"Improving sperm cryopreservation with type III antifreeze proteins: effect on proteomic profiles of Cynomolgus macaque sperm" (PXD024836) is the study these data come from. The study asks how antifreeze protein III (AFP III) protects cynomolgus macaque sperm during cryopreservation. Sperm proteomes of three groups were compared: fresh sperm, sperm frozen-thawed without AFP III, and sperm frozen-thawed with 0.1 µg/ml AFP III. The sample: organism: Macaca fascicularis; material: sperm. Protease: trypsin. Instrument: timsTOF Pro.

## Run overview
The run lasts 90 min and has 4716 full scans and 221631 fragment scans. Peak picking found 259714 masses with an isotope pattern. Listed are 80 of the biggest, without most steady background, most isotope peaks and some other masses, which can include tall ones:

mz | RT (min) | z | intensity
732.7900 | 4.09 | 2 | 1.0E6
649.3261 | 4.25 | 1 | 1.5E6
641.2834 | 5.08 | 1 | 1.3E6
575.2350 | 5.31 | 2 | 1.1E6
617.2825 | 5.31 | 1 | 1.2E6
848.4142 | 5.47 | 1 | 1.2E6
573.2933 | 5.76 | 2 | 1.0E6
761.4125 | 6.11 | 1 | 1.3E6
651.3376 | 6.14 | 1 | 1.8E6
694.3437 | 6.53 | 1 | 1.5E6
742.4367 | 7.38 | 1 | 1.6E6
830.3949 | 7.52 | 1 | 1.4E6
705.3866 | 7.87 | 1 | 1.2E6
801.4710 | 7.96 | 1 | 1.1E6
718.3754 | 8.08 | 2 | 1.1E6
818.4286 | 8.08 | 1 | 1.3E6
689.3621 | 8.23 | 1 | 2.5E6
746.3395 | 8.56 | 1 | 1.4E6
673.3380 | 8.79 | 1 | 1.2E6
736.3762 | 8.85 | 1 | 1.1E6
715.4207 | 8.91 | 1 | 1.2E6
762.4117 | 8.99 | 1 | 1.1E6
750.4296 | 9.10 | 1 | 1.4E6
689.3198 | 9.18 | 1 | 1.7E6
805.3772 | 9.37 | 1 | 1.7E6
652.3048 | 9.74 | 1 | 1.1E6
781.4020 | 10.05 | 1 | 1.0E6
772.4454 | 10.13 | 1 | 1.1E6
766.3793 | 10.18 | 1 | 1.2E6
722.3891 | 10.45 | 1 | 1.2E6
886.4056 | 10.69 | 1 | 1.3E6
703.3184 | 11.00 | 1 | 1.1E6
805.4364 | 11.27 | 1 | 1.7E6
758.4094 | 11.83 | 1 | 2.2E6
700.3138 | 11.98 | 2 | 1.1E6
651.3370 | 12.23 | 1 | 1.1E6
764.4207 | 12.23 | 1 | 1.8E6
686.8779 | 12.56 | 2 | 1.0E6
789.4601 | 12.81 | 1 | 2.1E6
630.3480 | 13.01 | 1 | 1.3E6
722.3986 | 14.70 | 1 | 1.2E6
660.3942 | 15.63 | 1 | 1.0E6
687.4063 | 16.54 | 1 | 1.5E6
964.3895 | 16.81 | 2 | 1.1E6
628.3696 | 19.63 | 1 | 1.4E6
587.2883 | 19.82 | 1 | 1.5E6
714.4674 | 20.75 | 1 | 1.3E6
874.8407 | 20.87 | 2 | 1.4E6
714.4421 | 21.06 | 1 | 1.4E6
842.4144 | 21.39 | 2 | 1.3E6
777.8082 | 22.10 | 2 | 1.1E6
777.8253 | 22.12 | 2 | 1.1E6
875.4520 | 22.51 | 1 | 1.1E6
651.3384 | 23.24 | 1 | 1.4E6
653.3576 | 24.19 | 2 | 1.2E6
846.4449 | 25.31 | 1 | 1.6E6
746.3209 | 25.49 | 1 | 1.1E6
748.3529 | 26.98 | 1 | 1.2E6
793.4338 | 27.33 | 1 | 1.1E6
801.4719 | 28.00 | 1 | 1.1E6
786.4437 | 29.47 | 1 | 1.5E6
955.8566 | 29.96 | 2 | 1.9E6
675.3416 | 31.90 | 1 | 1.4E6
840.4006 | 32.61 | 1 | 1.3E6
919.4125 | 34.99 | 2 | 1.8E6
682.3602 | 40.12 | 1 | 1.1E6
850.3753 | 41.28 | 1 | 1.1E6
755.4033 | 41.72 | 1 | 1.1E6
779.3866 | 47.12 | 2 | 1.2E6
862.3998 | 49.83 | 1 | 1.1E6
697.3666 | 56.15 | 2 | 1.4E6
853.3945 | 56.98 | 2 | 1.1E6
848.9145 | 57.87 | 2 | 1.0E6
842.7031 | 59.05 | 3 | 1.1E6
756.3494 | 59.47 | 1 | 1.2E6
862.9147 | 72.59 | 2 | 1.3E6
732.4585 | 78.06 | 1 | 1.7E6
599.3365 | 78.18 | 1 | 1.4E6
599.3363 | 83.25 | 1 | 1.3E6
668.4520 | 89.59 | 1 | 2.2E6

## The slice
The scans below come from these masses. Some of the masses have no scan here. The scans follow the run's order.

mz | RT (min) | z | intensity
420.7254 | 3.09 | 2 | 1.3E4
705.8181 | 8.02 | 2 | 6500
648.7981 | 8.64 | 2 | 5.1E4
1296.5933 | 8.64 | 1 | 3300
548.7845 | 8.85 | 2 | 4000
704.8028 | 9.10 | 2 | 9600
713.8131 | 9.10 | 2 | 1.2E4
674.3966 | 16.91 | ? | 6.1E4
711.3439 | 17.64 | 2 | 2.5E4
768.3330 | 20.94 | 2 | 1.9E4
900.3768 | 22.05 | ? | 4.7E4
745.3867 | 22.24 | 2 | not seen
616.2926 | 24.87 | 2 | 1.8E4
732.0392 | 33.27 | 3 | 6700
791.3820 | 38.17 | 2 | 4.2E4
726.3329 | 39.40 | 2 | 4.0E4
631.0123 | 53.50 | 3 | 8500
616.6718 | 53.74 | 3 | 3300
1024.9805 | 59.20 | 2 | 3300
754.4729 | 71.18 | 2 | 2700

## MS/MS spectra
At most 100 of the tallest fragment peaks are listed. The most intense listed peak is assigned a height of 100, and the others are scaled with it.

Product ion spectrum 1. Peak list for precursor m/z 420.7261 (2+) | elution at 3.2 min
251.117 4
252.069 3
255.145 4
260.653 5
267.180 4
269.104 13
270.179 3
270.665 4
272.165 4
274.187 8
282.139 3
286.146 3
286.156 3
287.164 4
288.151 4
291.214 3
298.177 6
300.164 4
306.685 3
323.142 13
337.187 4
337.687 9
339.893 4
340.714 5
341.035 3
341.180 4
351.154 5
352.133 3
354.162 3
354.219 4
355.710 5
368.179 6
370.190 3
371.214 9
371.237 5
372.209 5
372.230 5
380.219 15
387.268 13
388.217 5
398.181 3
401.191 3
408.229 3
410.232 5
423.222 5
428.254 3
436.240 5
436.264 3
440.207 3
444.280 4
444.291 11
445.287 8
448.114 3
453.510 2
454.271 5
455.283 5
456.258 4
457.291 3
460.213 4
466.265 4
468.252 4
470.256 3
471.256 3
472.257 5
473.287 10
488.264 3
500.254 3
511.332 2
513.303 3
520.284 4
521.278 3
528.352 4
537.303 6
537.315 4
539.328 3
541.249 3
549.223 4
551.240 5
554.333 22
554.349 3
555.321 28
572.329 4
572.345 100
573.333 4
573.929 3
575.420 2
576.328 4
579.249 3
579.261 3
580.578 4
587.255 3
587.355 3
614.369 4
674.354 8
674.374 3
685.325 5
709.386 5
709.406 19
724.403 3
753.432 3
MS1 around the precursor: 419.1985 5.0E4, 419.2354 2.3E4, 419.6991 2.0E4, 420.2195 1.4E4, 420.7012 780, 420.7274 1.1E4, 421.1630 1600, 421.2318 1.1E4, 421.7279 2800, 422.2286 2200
Putative IDs:
1. MHQGIVR: good
Peak annotations: 572.345 (y5), 555.321 (y5-NH3), 709.406 (y6), 269.104 (b2), 323.142 (internal HQG), 387.268 (y3), 444.291 (y4), 274.187 (y2), 270.179 (internal GIV)

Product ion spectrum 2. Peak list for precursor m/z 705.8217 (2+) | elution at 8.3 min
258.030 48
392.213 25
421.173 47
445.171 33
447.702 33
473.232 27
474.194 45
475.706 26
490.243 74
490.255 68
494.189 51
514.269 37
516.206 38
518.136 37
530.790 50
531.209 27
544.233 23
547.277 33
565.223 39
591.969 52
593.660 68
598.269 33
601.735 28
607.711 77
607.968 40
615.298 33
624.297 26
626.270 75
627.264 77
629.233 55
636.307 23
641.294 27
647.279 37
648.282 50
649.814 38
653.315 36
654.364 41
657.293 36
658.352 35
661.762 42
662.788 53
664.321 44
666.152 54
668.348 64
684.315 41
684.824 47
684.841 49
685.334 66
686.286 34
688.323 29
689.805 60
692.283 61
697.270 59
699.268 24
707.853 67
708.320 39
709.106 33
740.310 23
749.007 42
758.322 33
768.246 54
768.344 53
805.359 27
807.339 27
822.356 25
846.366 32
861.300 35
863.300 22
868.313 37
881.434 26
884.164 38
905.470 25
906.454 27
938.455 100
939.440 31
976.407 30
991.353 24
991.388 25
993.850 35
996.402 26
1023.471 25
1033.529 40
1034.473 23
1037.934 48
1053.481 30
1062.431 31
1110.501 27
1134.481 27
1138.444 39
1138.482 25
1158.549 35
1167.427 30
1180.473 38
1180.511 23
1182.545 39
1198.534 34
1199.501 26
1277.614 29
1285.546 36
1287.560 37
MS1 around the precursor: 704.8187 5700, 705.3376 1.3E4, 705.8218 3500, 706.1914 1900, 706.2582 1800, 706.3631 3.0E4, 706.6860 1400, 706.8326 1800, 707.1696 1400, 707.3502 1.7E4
Putative IDs:
1. VNSGDGIDYSQQK: firm
Peak annotations: 938.455 (y8), 626.270 (b7-NH3), 490.255 (y4), 768.344 (y6), 647.279 (y12-H2O(2+)), 653.315 (y5), 758.322 (b8), 1053.481 (y9), 473.232 (y4-NH3), 1110.501 (y10), 881.434 (y7), 991.388 (b10-NH3), 636.307 (y5-NH3), 1180.511 (y11-NH3), 740.310 (b8-H2O)

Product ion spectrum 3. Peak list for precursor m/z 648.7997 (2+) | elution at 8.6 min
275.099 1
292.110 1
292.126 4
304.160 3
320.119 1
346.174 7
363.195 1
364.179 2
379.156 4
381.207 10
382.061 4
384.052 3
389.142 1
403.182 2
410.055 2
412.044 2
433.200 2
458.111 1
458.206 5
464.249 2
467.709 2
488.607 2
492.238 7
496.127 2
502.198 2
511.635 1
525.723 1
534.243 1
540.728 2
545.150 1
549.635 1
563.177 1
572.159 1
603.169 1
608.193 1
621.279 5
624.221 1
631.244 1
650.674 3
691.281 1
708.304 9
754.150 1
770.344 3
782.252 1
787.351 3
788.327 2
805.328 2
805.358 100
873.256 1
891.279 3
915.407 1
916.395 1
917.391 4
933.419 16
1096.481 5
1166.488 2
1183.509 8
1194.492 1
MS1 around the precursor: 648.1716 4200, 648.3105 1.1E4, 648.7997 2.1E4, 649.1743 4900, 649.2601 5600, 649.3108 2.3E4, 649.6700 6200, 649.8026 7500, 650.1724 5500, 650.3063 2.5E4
Putative IDs:
1. ISYQPSSTEER: firm
Peak annotations: 805.358 (y7), 933.419 (y8), 708.304 (y6), 1183.509 (y10), 346.174 (b3-H2O), 492.238 (b4), 458.206 (y8-H2O(2+)), 1096.481 (y9), 621.279 (y5), 292.126 (internal YQ), 379.156 (internal SYQ), 304.160 (y2), 787.351 (y7-H2O), 433.200 (y3), 1166.488 (y10-NH3), 364.179 (b3), 403.182 (y7(2+)), 788.327 (y7-NH3), 691.281 (y6-NH3), 534.243 (y4), 916.395 (y8-NH3), 915.407 (y8-H2O)

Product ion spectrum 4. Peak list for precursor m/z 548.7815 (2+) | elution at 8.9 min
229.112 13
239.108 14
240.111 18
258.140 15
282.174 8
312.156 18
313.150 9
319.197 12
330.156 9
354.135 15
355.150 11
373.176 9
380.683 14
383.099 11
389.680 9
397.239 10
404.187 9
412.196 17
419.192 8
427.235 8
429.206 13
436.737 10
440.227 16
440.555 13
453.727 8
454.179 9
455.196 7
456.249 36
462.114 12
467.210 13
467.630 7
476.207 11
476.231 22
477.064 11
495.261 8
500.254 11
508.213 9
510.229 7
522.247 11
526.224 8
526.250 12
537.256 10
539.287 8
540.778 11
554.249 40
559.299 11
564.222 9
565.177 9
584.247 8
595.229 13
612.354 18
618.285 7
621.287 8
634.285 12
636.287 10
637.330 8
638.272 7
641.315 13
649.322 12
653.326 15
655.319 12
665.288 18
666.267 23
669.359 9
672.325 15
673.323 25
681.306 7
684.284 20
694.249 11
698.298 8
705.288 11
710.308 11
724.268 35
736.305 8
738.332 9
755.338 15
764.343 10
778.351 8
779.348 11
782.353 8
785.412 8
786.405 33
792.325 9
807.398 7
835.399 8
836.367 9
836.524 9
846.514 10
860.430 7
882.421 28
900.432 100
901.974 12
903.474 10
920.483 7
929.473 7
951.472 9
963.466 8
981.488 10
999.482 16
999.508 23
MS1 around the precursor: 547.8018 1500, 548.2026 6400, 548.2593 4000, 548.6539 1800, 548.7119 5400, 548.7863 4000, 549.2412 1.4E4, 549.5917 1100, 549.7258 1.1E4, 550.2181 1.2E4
Putative IDs:
1. PVDIDTHTAK: firm
Peak annotations: 900.432 (y8), 456.249 (y4), 882.421 (y8-H2O), 999.508 (y9), 312.156 (b3), 672.325 (y6), 380.683 (b7-H2O(2+)), 641.315 (b6), 319.197 (y3), 500.254 (y9(2+)), 522.247 (b5-H2O), 981.488 (y9-H2O), 785.412 (y7), 539.287 (y5-H2O)

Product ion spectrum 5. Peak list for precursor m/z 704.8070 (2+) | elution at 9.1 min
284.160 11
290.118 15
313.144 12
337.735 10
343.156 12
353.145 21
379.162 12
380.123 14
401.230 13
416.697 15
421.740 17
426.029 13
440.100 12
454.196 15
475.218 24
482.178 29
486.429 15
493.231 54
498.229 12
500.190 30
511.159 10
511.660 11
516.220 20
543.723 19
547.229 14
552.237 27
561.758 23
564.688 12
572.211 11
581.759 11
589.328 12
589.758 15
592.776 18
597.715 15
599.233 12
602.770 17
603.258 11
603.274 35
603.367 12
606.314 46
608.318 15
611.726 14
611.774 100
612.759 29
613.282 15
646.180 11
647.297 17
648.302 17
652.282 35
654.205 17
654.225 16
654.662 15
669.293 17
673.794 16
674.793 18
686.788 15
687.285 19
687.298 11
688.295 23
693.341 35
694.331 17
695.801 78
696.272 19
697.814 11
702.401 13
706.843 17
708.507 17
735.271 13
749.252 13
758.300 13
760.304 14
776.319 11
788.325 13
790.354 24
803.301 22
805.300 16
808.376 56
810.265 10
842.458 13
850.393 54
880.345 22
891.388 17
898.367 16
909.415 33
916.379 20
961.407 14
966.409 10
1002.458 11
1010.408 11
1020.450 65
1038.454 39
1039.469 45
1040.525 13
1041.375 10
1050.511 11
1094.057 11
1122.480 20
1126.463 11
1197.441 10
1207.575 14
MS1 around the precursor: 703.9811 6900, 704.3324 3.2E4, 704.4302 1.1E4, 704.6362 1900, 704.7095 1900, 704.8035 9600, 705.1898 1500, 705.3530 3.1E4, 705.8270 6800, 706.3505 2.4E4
Putative IDs:
1. DAT(-18.01)TETDSLGSSSR: speculative
2. DATT(-18.01)ETDSLGSSSR: speculative
The fragments leave the site open.
Peak annotations, assuming the first: 611.774 (y12(2+)), 695.801 (prec-H2O(2+)), 1020.450 (y10-H2O), 808.376 (y8), 493.231 (y5), 606.314 (y6), 1038.454 (y10), 603.274 (y12-NH3(2+)), 693.341 (y7), 909.415 (y9), 500.190 (b5), 482.178 (b5-H2O), 475.218 (y5-H2O), 790.354 (y8-H2O), 561.758 (y11-NH3(2+)), 803.301 (b8), 353.145 (b4-H2O), 1122.480 (y11-NH3), 916.379 (b9), 602.770 (y12-H2O(2+)), 647.297 (y13(2+)), 898.367 (b9-H2O)

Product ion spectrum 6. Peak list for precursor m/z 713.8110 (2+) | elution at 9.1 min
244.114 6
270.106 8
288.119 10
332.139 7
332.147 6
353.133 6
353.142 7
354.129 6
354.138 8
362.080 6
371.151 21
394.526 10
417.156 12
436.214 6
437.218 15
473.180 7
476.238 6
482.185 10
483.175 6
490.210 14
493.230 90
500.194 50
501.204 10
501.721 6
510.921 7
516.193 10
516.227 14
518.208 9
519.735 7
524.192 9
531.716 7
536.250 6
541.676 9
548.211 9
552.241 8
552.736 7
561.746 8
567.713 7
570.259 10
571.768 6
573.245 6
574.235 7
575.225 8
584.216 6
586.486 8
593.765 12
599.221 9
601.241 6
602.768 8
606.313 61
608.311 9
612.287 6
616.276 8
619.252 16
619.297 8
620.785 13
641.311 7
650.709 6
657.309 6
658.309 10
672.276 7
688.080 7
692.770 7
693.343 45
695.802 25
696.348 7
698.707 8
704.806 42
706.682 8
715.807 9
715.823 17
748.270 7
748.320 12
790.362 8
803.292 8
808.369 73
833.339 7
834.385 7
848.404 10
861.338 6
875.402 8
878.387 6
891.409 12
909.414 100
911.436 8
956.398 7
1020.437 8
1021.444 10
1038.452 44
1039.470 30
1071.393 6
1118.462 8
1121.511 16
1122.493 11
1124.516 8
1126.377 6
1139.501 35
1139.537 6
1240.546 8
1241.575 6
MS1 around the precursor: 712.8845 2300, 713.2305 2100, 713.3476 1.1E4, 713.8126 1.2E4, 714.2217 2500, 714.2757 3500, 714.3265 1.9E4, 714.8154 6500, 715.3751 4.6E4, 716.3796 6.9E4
Putative IDs:
1. DATTETDSLGSSSR: firm
Peak annotations: 909.414 (y9), 493.230 (y5), 808.369 (y8), 606.313 (y6), 500.194 (b5-H2O), 693.343 (y7), 1038.452 (y10), 704.806 (prec-H2O(2+)), 1139.501 (y11), 371.151 (b4-H2O), 619.252 (b6), 1121.511 (y11-H2O), 490.210 (a5), 620.785 (y12(2+)), 891.409 (y9-H2O), 1122.493 (y11-NH3), 288.119 (b3), 1021.444 (y10-NH3), 570.259 (y11(2+)), 518.208 (b5), 803.292 (b8-H2O), 1240.546 (y12), 790.362 (y8-H2O), 561.746 (y11-NH3(2+)), 1020.437 (y10-H2O), 270.106 (b3-H2O), 519.735 (y10(2+)), 332.139 (internal TTE), 332.147 (y3-NH3), 601.241 (b6-H2O), 436.214 (y4)

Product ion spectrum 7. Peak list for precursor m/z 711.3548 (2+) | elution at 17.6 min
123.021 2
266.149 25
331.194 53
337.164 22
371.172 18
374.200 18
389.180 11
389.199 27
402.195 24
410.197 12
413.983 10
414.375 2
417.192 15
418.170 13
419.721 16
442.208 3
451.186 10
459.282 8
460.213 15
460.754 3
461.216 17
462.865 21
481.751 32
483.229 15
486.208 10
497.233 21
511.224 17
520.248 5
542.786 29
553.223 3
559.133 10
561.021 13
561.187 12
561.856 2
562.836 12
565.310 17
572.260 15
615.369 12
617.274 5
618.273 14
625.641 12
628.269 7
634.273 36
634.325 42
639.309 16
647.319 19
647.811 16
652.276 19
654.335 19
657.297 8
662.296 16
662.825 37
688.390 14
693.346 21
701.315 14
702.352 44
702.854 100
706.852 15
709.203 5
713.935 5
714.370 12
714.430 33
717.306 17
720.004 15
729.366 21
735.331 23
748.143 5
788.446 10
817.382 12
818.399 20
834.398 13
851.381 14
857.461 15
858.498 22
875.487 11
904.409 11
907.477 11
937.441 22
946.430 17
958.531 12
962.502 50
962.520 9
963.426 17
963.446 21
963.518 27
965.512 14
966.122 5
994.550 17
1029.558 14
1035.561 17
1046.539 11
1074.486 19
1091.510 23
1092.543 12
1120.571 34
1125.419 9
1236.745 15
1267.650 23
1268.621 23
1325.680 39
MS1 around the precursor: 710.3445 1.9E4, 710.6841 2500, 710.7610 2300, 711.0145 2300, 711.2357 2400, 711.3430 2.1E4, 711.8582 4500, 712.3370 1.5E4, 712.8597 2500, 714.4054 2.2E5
Putative IDs:
1. PGFSASSTVEKPSK: firm
Peak annotations: 702.854 (prec-NH3(2+)), 331.194 (y3), 702.352 (prec-H2O(2+)), 634.325 (y12(2+)), 662.825 (y13(2+)), 634.273 (b7), 1120.571 (y11), 481.751 (y9(2+)), 735.331 (b8), 1267.650 (y12), 1091.510 (b11), 963.446 (b10), 654.335 (y13-NH3(2+)), 1074.486 (b11-NH3), 371.172 (b4-H2O), 717.306 (b8-H2O), 417.192 (internal STVE), 460.213 (b5), 857.461 (y8-H2O), 834.398 (b9), 389.180 (b4), 875.487 (y8), 788.446 (y7), 962.520 (y9), 459.282 (y4), 442.208 (b5-H2O)

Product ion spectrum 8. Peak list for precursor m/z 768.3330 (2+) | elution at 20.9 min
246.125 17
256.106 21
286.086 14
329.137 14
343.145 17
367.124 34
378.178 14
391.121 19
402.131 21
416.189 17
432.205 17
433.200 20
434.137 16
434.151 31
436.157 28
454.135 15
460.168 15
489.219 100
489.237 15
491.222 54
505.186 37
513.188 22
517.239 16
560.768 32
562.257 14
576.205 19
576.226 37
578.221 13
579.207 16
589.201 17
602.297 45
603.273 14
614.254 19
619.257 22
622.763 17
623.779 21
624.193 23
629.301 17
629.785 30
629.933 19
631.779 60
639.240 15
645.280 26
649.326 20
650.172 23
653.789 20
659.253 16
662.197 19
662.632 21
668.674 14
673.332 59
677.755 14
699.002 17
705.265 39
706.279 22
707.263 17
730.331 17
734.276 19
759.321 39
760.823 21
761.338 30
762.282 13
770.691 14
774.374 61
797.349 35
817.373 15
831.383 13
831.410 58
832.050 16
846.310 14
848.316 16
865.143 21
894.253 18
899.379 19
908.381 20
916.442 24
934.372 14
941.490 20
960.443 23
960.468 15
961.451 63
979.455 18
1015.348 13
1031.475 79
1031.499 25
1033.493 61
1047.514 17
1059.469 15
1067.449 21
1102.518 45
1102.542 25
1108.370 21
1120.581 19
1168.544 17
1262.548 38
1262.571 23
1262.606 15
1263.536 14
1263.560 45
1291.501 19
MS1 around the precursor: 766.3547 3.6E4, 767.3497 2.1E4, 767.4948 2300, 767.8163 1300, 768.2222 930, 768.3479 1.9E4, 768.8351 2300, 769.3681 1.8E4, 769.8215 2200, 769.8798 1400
Putative IDs:
1. C(+57.02)LC(+57.02)AAEGTALGPC(+57.02)R: firm
Peak annotations: 489.219 (y4), 631.779 (y12(2+)), 673.332 (y6), 831.410 (y8), 602.297 (y5), 705.265 (b6), 505.186 (b4), 576.226 (b5), 434.151 (b3), 1031.499 (y10), 1102.542 (y11), 1262.571 (y12), 256.106 (b2-H2O), 246.125 (a2), 432.205 (y3), 960.468 (y9), 934.372 (b9), 762.282 (b7)

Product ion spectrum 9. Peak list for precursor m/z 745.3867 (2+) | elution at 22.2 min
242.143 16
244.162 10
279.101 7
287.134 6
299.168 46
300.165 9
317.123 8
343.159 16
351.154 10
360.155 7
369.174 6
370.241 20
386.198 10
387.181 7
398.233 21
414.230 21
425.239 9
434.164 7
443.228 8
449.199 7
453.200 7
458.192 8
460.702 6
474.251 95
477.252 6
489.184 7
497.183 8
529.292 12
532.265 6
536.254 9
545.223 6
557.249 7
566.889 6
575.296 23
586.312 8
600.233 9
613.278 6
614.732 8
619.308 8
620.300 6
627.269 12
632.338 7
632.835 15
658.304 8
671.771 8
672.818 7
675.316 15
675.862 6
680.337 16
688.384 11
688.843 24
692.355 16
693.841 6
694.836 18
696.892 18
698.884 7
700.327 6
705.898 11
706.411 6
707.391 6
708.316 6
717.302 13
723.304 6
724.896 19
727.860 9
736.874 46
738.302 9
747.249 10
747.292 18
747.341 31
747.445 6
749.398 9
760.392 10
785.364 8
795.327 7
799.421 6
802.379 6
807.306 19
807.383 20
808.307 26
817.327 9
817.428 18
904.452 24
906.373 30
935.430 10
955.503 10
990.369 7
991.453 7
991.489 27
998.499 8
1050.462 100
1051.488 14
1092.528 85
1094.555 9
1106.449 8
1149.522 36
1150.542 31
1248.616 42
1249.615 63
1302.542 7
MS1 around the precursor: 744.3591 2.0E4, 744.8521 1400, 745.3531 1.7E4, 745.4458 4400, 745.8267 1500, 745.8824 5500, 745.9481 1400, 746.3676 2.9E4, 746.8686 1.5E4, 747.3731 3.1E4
Putative IDs:
1. LQGVTSSELTPETK: firm
Peak annotations: 474.251 (y4), 1092.528 (y10), 1249.615 (y12 iso1), 299.168 (b3), 736.874 (prec-NH3(2+)), 1248.616 (y12), 991.489 (y9), 688.843 (y13(2+)), 904.452 (y8), 575.296 (y5), 398.233 (b4), 370.241 (a4), 817.428 (y7), 680.337 (y13-NH3(2+)), 688.384 (y6), 386.198 (internal QGVT), 586.312 (b6), 998.499 (b10-H2O), 785.364 (b8-NH3), 799.421 (y7-H2O), 802.379 (b8)

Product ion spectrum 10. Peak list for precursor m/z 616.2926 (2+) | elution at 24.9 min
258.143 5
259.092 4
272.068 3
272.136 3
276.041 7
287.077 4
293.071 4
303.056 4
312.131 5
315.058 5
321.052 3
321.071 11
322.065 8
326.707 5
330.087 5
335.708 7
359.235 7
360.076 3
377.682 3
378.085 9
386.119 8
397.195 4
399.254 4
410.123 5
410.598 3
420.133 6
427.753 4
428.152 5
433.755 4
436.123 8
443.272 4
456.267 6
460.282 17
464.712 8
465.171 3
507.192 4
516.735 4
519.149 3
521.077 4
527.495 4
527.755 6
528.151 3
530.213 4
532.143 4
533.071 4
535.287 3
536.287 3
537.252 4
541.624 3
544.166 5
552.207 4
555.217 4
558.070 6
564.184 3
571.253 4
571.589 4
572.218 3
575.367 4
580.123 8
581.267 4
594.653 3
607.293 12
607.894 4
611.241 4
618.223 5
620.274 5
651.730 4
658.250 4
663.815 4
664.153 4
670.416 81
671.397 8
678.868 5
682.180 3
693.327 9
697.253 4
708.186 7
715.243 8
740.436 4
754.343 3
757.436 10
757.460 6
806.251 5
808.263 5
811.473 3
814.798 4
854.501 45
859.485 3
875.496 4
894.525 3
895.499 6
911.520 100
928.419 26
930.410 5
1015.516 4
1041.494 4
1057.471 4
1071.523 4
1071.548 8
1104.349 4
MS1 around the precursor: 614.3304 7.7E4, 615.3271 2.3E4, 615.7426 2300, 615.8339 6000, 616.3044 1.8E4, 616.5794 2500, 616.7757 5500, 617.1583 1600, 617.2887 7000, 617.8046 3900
Putative IDs:
1. C(+57.02)C(+57.02)GPSPLTAIR: firm
Peak annotations: 911.520 (y9), 670.416 (y6), 854.501 (y8), 460.282 (y4), 607.293 (prec-H2O(2+)), 378.085 (b3), 1071.548 (y10), 335.708 (y6(2+)), 359.235 (y3), 456.267 (y9(2+)), 326.707 (y6-H2O(2+)), 303.056 (b2-H2O), 427.753 (y8(2+)), 293.071 (a2), 399.254 (internal LTAI), 1057.471 (b10), 360.076 (b3-H2O)

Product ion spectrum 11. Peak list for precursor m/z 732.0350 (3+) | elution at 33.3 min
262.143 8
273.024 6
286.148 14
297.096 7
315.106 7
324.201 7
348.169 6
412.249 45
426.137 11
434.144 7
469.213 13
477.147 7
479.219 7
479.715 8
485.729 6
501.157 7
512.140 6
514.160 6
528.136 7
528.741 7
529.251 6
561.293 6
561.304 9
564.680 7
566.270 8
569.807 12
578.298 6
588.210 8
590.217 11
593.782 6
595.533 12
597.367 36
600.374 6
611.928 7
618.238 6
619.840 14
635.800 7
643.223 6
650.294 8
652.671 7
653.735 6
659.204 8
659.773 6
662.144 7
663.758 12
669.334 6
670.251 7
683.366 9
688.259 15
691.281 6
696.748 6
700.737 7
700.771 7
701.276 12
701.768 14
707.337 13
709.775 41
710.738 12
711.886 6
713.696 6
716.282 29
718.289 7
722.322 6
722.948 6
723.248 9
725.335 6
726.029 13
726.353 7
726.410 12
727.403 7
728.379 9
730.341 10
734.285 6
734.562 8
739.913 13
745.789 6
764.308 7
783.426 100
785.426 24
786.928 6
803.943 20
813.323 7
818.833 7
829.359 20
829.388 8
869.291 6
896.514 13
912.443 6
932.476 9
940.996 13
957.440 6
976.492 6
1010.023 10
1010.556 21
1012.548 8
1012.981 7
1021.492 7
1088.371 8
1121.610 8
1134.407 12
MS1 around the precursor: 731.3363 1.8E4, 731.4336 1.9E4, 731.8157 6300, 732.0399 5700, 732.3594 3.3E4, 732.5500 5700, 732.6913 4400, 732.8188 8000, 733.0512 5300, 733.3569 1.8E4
Putative IDs:
1. GPC(+57.02)C(+57.02)LQLQVQNLGEGKPPAK: firm
Peak annotations: 783.426 (y8), 412.249 (y4), 597.367 (y6), 716.282 (b6), 1010.556 (y10), 803.943 (y15(2+)), 829.359 (b7), 726.029 (prec-H2O(3+)), 896.514 (y9), 739.913 (y14(2+)), 569.807 (y11(2+)), 726.410 (y7), 683.366 (y13(2+)), 561.304 (y11-NH3(2+)), 588.210 (b5), 1121.610 (y11-NH3), 726.353 (prec-NH3(3+)), 297.096 (b3-H2O), 315.106 (b3), 957.440 (b8)

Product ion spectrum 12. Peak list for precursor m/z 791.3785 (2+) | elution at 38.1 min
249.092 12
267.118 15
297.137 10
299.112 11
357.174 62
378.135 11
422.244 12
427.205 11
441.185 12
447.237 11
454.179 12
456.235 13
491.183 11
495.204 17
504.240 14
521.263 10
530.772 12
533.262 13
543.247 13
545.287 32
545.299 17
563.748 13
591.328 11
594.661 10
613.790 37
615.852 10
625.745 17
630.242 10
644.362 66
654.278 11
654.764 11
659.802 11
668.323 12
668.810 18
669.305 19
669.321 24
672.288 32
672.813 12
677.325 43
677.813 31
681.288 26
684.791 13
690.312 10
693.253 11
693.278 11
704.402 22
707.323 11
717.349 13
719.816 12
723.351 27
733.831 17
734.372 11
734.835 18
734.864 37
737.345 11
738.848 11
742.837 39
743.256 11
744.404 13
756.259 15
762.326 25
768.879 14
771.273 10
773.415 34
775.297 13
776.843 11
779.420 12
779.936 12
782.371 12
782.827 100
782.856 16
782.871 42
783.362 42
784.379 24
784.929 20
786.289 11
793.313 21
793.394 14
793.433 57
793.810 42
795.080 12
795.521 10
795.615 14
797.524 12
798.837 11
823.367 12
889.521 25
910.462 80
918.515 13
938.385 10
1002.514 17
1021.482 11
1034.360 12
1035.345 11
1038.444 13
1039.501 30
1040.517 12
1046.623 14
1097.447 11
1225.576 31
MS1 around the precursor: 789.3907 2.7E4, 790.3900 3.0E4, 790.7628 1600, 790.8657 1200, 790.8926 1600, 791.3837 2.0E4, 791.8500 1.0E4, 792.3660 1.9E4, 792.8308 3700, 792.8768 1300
Putative IDs:
1. DLQWEHEVLEQR: firm
Peak annotations: 910.462 (y7), 644.362 (y5), 357.174 (b3), 677.325 (y10(2+)), 672.288 (b5), 1225.576 (y9), 1039.501 (y8), 668.810 (y10-NH3(2+)), 545.299 (y4), 782.856 (prec-NH3(2+)), 543.247 (b4), 782.371 (prec-H2O(2+)), 668.323 (y10-H2O(2+)), 1021.482 (y8-H2O), 654.278 (b5-H2O), 938.385 (b7)

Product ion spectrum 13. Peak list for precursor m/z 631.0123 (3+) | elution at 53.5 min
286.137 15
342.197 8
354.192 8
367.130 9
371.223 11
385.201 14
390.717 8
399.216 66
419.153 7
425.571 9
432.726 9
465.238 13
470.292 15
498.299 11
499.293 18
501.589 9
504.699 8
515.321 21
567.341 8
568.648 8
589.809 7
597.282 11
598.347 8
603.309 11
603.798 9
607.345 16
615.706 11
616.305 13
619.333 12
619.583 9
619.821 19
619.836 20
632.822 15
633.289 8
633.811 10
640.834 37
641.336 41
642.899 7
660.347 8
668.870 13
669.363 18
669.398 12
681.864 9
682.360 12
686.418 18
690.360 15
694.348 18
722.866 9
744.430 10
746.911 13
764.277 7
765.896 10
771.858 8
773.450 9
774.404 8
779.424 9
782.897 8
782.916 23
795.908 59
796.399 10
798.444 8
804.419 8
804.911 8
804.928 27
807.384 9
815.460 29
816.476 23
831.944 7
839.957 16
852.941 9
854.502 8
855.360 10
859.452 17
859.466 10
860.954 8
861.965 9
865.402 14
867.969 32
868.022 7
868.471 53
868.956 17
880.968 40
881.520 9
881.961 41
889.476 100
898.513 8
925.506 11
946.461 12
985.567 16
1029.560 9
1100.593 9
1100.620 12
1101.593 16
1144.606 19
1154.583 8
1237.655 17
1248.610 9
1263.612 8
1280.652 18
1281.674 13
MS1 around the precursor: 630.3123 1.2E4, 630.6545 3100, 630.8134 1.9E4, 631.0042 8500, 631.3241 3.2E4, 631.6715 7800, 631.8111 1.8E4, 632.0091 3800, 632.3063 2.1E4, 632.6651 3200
Putative IDs:
1. IGIDLVHDNVEK(+43.01)NLIR: good
Peak annotations: 889.476 (y15(2+)), 399.216 (b4), 795.908 (y13-NH3(2+)), 641.336 (y10(2+) iso1), 880.968 (y15-NH3(2+)), 640.834 (y10(2+)), 815.460 (y6), 515.321 (y4), 686.418 (y5), 1280.652 (y10), 690.360 (y11(2+)), 286.137 (internal GID), 465.238 (internal DLVH), 746.911 (y12(2+)), 682.360 (y11-NH3(2+) iso1), 669.398 (y5-NH3), 603.309 (b11(2+)), 371.223 (a4), 498.299 (y4-NH3), 681.864 (y11-NH3(2+)), 367.130 (internal HDN), 798.444 (y6-NH3), 804.419 (y13(2+)), 1263.612 (y10-NH3), 860.954 (y14(2+)), 342.197 (internal IDL)

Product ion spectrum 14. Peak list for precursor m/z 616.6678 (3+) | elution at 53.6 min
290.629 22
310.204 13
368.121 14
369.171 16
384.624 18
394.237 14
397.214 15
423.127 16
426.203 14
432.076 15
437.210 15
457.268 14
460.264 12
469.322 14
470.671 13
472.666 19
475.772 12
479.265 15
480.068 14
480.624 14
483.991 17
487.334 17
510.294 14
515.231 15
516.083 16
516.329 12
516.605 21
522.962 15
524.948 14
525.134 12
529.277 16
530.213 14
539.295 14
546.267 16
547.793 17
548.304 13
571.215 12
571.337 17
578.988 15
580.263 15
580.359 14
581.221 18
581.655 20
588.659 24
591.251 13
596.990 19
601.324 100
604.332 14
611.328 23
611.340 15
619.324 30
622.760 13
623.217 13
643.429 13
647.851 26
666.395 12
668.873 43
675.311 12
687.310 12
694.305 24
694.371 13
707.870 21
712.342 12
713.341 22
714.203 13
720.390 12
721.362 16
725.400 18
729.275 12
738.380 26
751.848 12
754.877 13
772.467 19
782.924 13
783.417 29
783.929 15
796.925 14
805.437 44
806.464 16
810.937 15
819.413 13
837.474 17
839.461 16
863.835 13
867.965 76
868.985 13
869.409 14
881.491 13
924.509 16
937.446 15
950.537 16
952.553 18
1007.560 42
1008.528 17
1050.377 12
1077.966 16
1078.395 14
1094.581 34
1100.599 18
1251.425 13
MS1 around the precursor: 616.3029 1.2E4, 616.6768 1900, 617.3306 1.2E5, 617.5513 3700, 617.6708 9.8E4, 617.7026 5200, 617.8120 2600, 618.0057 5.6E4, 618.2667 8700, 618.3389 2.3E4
Relative to scan 13, the neutral mass is about 43.03 Da lighter. Shifted by that mass, divided by the ion's charge: scan 13's y10(2+) to 619.324, y12(2+) to 725.400, y15(2+) to 867.965.
Putative IDs:
1. IGIDLVHDNVEKNLIR: good
Peak annotations: 867.965 (y15(2+)), 668.873 (y11(2+)), 619.324 (y10(2+)), 772.467 (y6), 725.400 (y12(2+)), 1100.599 (y9), 837.474 (b15(2+)), 839.461 (y14(2+)), 578.988 (y15(3+)), 643.429 (y5), 782.924 (y13(2+))

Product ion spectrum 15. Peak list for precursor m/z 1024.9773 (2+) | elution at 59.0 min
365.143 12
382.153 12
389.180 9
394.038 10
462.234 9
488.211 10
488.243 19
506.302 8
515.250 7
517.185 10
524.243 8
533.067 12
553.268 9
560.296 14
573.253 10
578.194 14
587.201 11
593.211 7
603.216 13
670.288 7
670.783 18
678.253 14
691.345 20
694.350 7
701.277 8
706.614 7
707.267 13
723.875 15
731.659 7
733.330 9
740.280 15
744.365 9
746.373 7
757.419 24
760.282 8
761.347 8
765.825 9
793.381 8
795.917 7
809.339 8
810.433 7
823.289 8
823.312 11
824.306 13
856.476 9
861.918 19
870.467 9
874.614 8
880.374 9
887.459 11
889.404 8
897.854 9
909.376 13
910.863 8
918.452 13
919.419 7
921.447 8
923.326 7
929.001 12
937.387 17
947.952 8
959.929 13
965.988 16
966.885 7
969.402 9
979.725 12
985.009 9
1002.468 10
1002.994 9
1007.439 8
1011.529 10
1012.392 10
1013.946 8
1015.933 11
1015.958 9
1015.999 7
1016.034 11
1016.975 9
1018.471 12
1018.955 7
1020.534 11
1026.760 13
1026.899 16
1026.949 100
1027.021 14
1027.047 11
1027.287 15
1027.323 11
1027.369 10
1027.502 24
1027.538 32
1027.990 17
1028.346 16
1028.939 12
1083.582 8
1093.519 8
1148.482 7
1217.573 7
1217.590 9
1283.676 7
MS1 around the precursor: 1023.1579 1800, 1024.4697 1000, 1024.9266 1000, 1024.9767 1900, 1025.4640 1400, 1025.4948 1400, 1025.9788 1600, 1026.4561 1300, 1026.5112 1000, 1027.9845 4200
Putative IDs:
1. C(+39.99)APFGSYGIAGEVTVTTAHK: speculative
Peak annotations: 757.419 (y7), 723.875 (y14(2+)), 603.216 (b6), 823.312 (b8), 856.476 (y8), 1007.439 (b10), 795.917 (y16(2+)), 1015.999 (prec-H2O(2+)), 1283.676 (y13)

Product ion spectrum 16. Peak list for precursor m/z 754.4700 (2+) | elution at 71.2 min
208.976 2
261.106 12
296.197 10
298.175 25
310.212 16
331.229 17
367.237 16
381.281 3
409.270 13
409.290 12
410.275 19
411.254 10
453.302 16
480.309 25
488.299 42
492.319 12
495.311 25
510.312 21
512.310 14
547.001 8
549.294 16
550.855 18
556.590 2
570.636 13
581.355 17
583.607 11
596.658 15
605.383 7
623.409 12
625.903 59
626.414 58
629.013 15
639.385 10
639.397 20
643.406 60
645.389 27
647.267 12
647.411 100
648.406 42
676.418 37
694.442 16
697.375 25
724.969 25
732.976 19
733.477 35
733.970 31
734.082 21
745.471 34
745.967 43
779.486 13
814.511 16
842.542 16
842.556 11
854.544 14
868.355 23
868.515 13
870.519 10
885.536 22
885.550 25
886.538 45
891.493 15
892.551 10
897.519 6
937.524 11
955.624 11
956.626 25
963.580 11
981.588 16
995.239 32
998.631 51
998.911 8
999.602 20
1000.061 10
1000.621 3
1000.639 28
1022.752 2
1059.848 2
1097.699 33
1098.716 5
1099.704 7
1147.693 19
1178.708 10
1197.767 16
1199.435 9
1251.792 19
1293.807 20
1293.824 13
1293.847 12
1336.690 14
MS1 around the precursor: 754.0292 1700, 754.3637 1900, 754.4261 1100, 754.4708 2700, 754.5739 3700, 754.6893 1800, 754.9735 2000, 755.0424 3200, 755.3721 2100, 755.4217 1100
Putative IDs:
1. LTPVVLAK(+43.01)QLAALK: good
Peak annotations: 647.411 (y12(2+)), 643.406 (y6), 998.631 (y9), 745.967 (prec-NH3(2+)), 488.299 (b9-H2O(2+)), 745.471 (prec-H2O(2+)), 1097.699 (y10), 885.550 (y8), 298.175 (internal TPV), 331.229 (y3), 814.511 (y7), 981.588 (y9-NH3), 694.442 (b7), 1293.824 (y12), 868.515 (y8-NH3), 492.319 (b5-H2O), 623.409 (b6), 296.197 (internal PVV), 411.254 (b4)

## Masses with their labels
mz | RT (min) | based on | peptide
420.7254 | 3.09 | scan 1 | MHQGIVR
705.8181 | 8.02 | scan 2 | VNSGDGIDYSQQK
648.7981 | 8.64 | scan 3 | ISYQPSSTEER
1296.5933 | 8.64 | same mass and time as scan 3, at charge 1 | ISYQPSSTEER
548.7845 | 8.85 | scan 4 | PVDIDTHTAK
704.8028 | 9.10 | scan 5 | DAT(-18.01)TETDSLGSSSR (only a guess)
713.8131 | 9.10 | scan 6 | DATTETDSLGSSSR
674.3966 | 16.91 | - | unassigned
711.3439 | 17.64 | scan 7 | PGFSASSTVEKPSK
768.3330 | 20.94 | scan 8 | C(+57.02)LC(+57.02)AAEGTALGPC(+57.02)R
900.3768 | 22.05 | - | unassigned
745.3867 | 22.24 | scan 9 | LQGVTSSELTPETK
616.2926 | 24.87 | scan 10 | C(+57.02)C(+57.02)GPSPLTAIR
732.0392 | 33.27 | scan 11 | GPC(+57.02)C(+57.02)LQLQVQNLGEGKPPAK
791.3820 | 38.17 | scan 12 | DLQWEHEVLEQR
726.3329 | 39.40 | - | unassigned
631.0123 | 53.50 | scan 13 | IGIDLVHDNVEK(+43.01)NLIR
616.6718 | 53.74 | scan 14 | IGIDLVHDNVEKNLIR
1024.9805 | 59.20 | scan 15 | C(+39.99)APFGSYGIAGEVTVTTAHK (only a guess)
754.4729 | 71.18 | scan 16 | LTPVVLAK(+43.01)QLAALK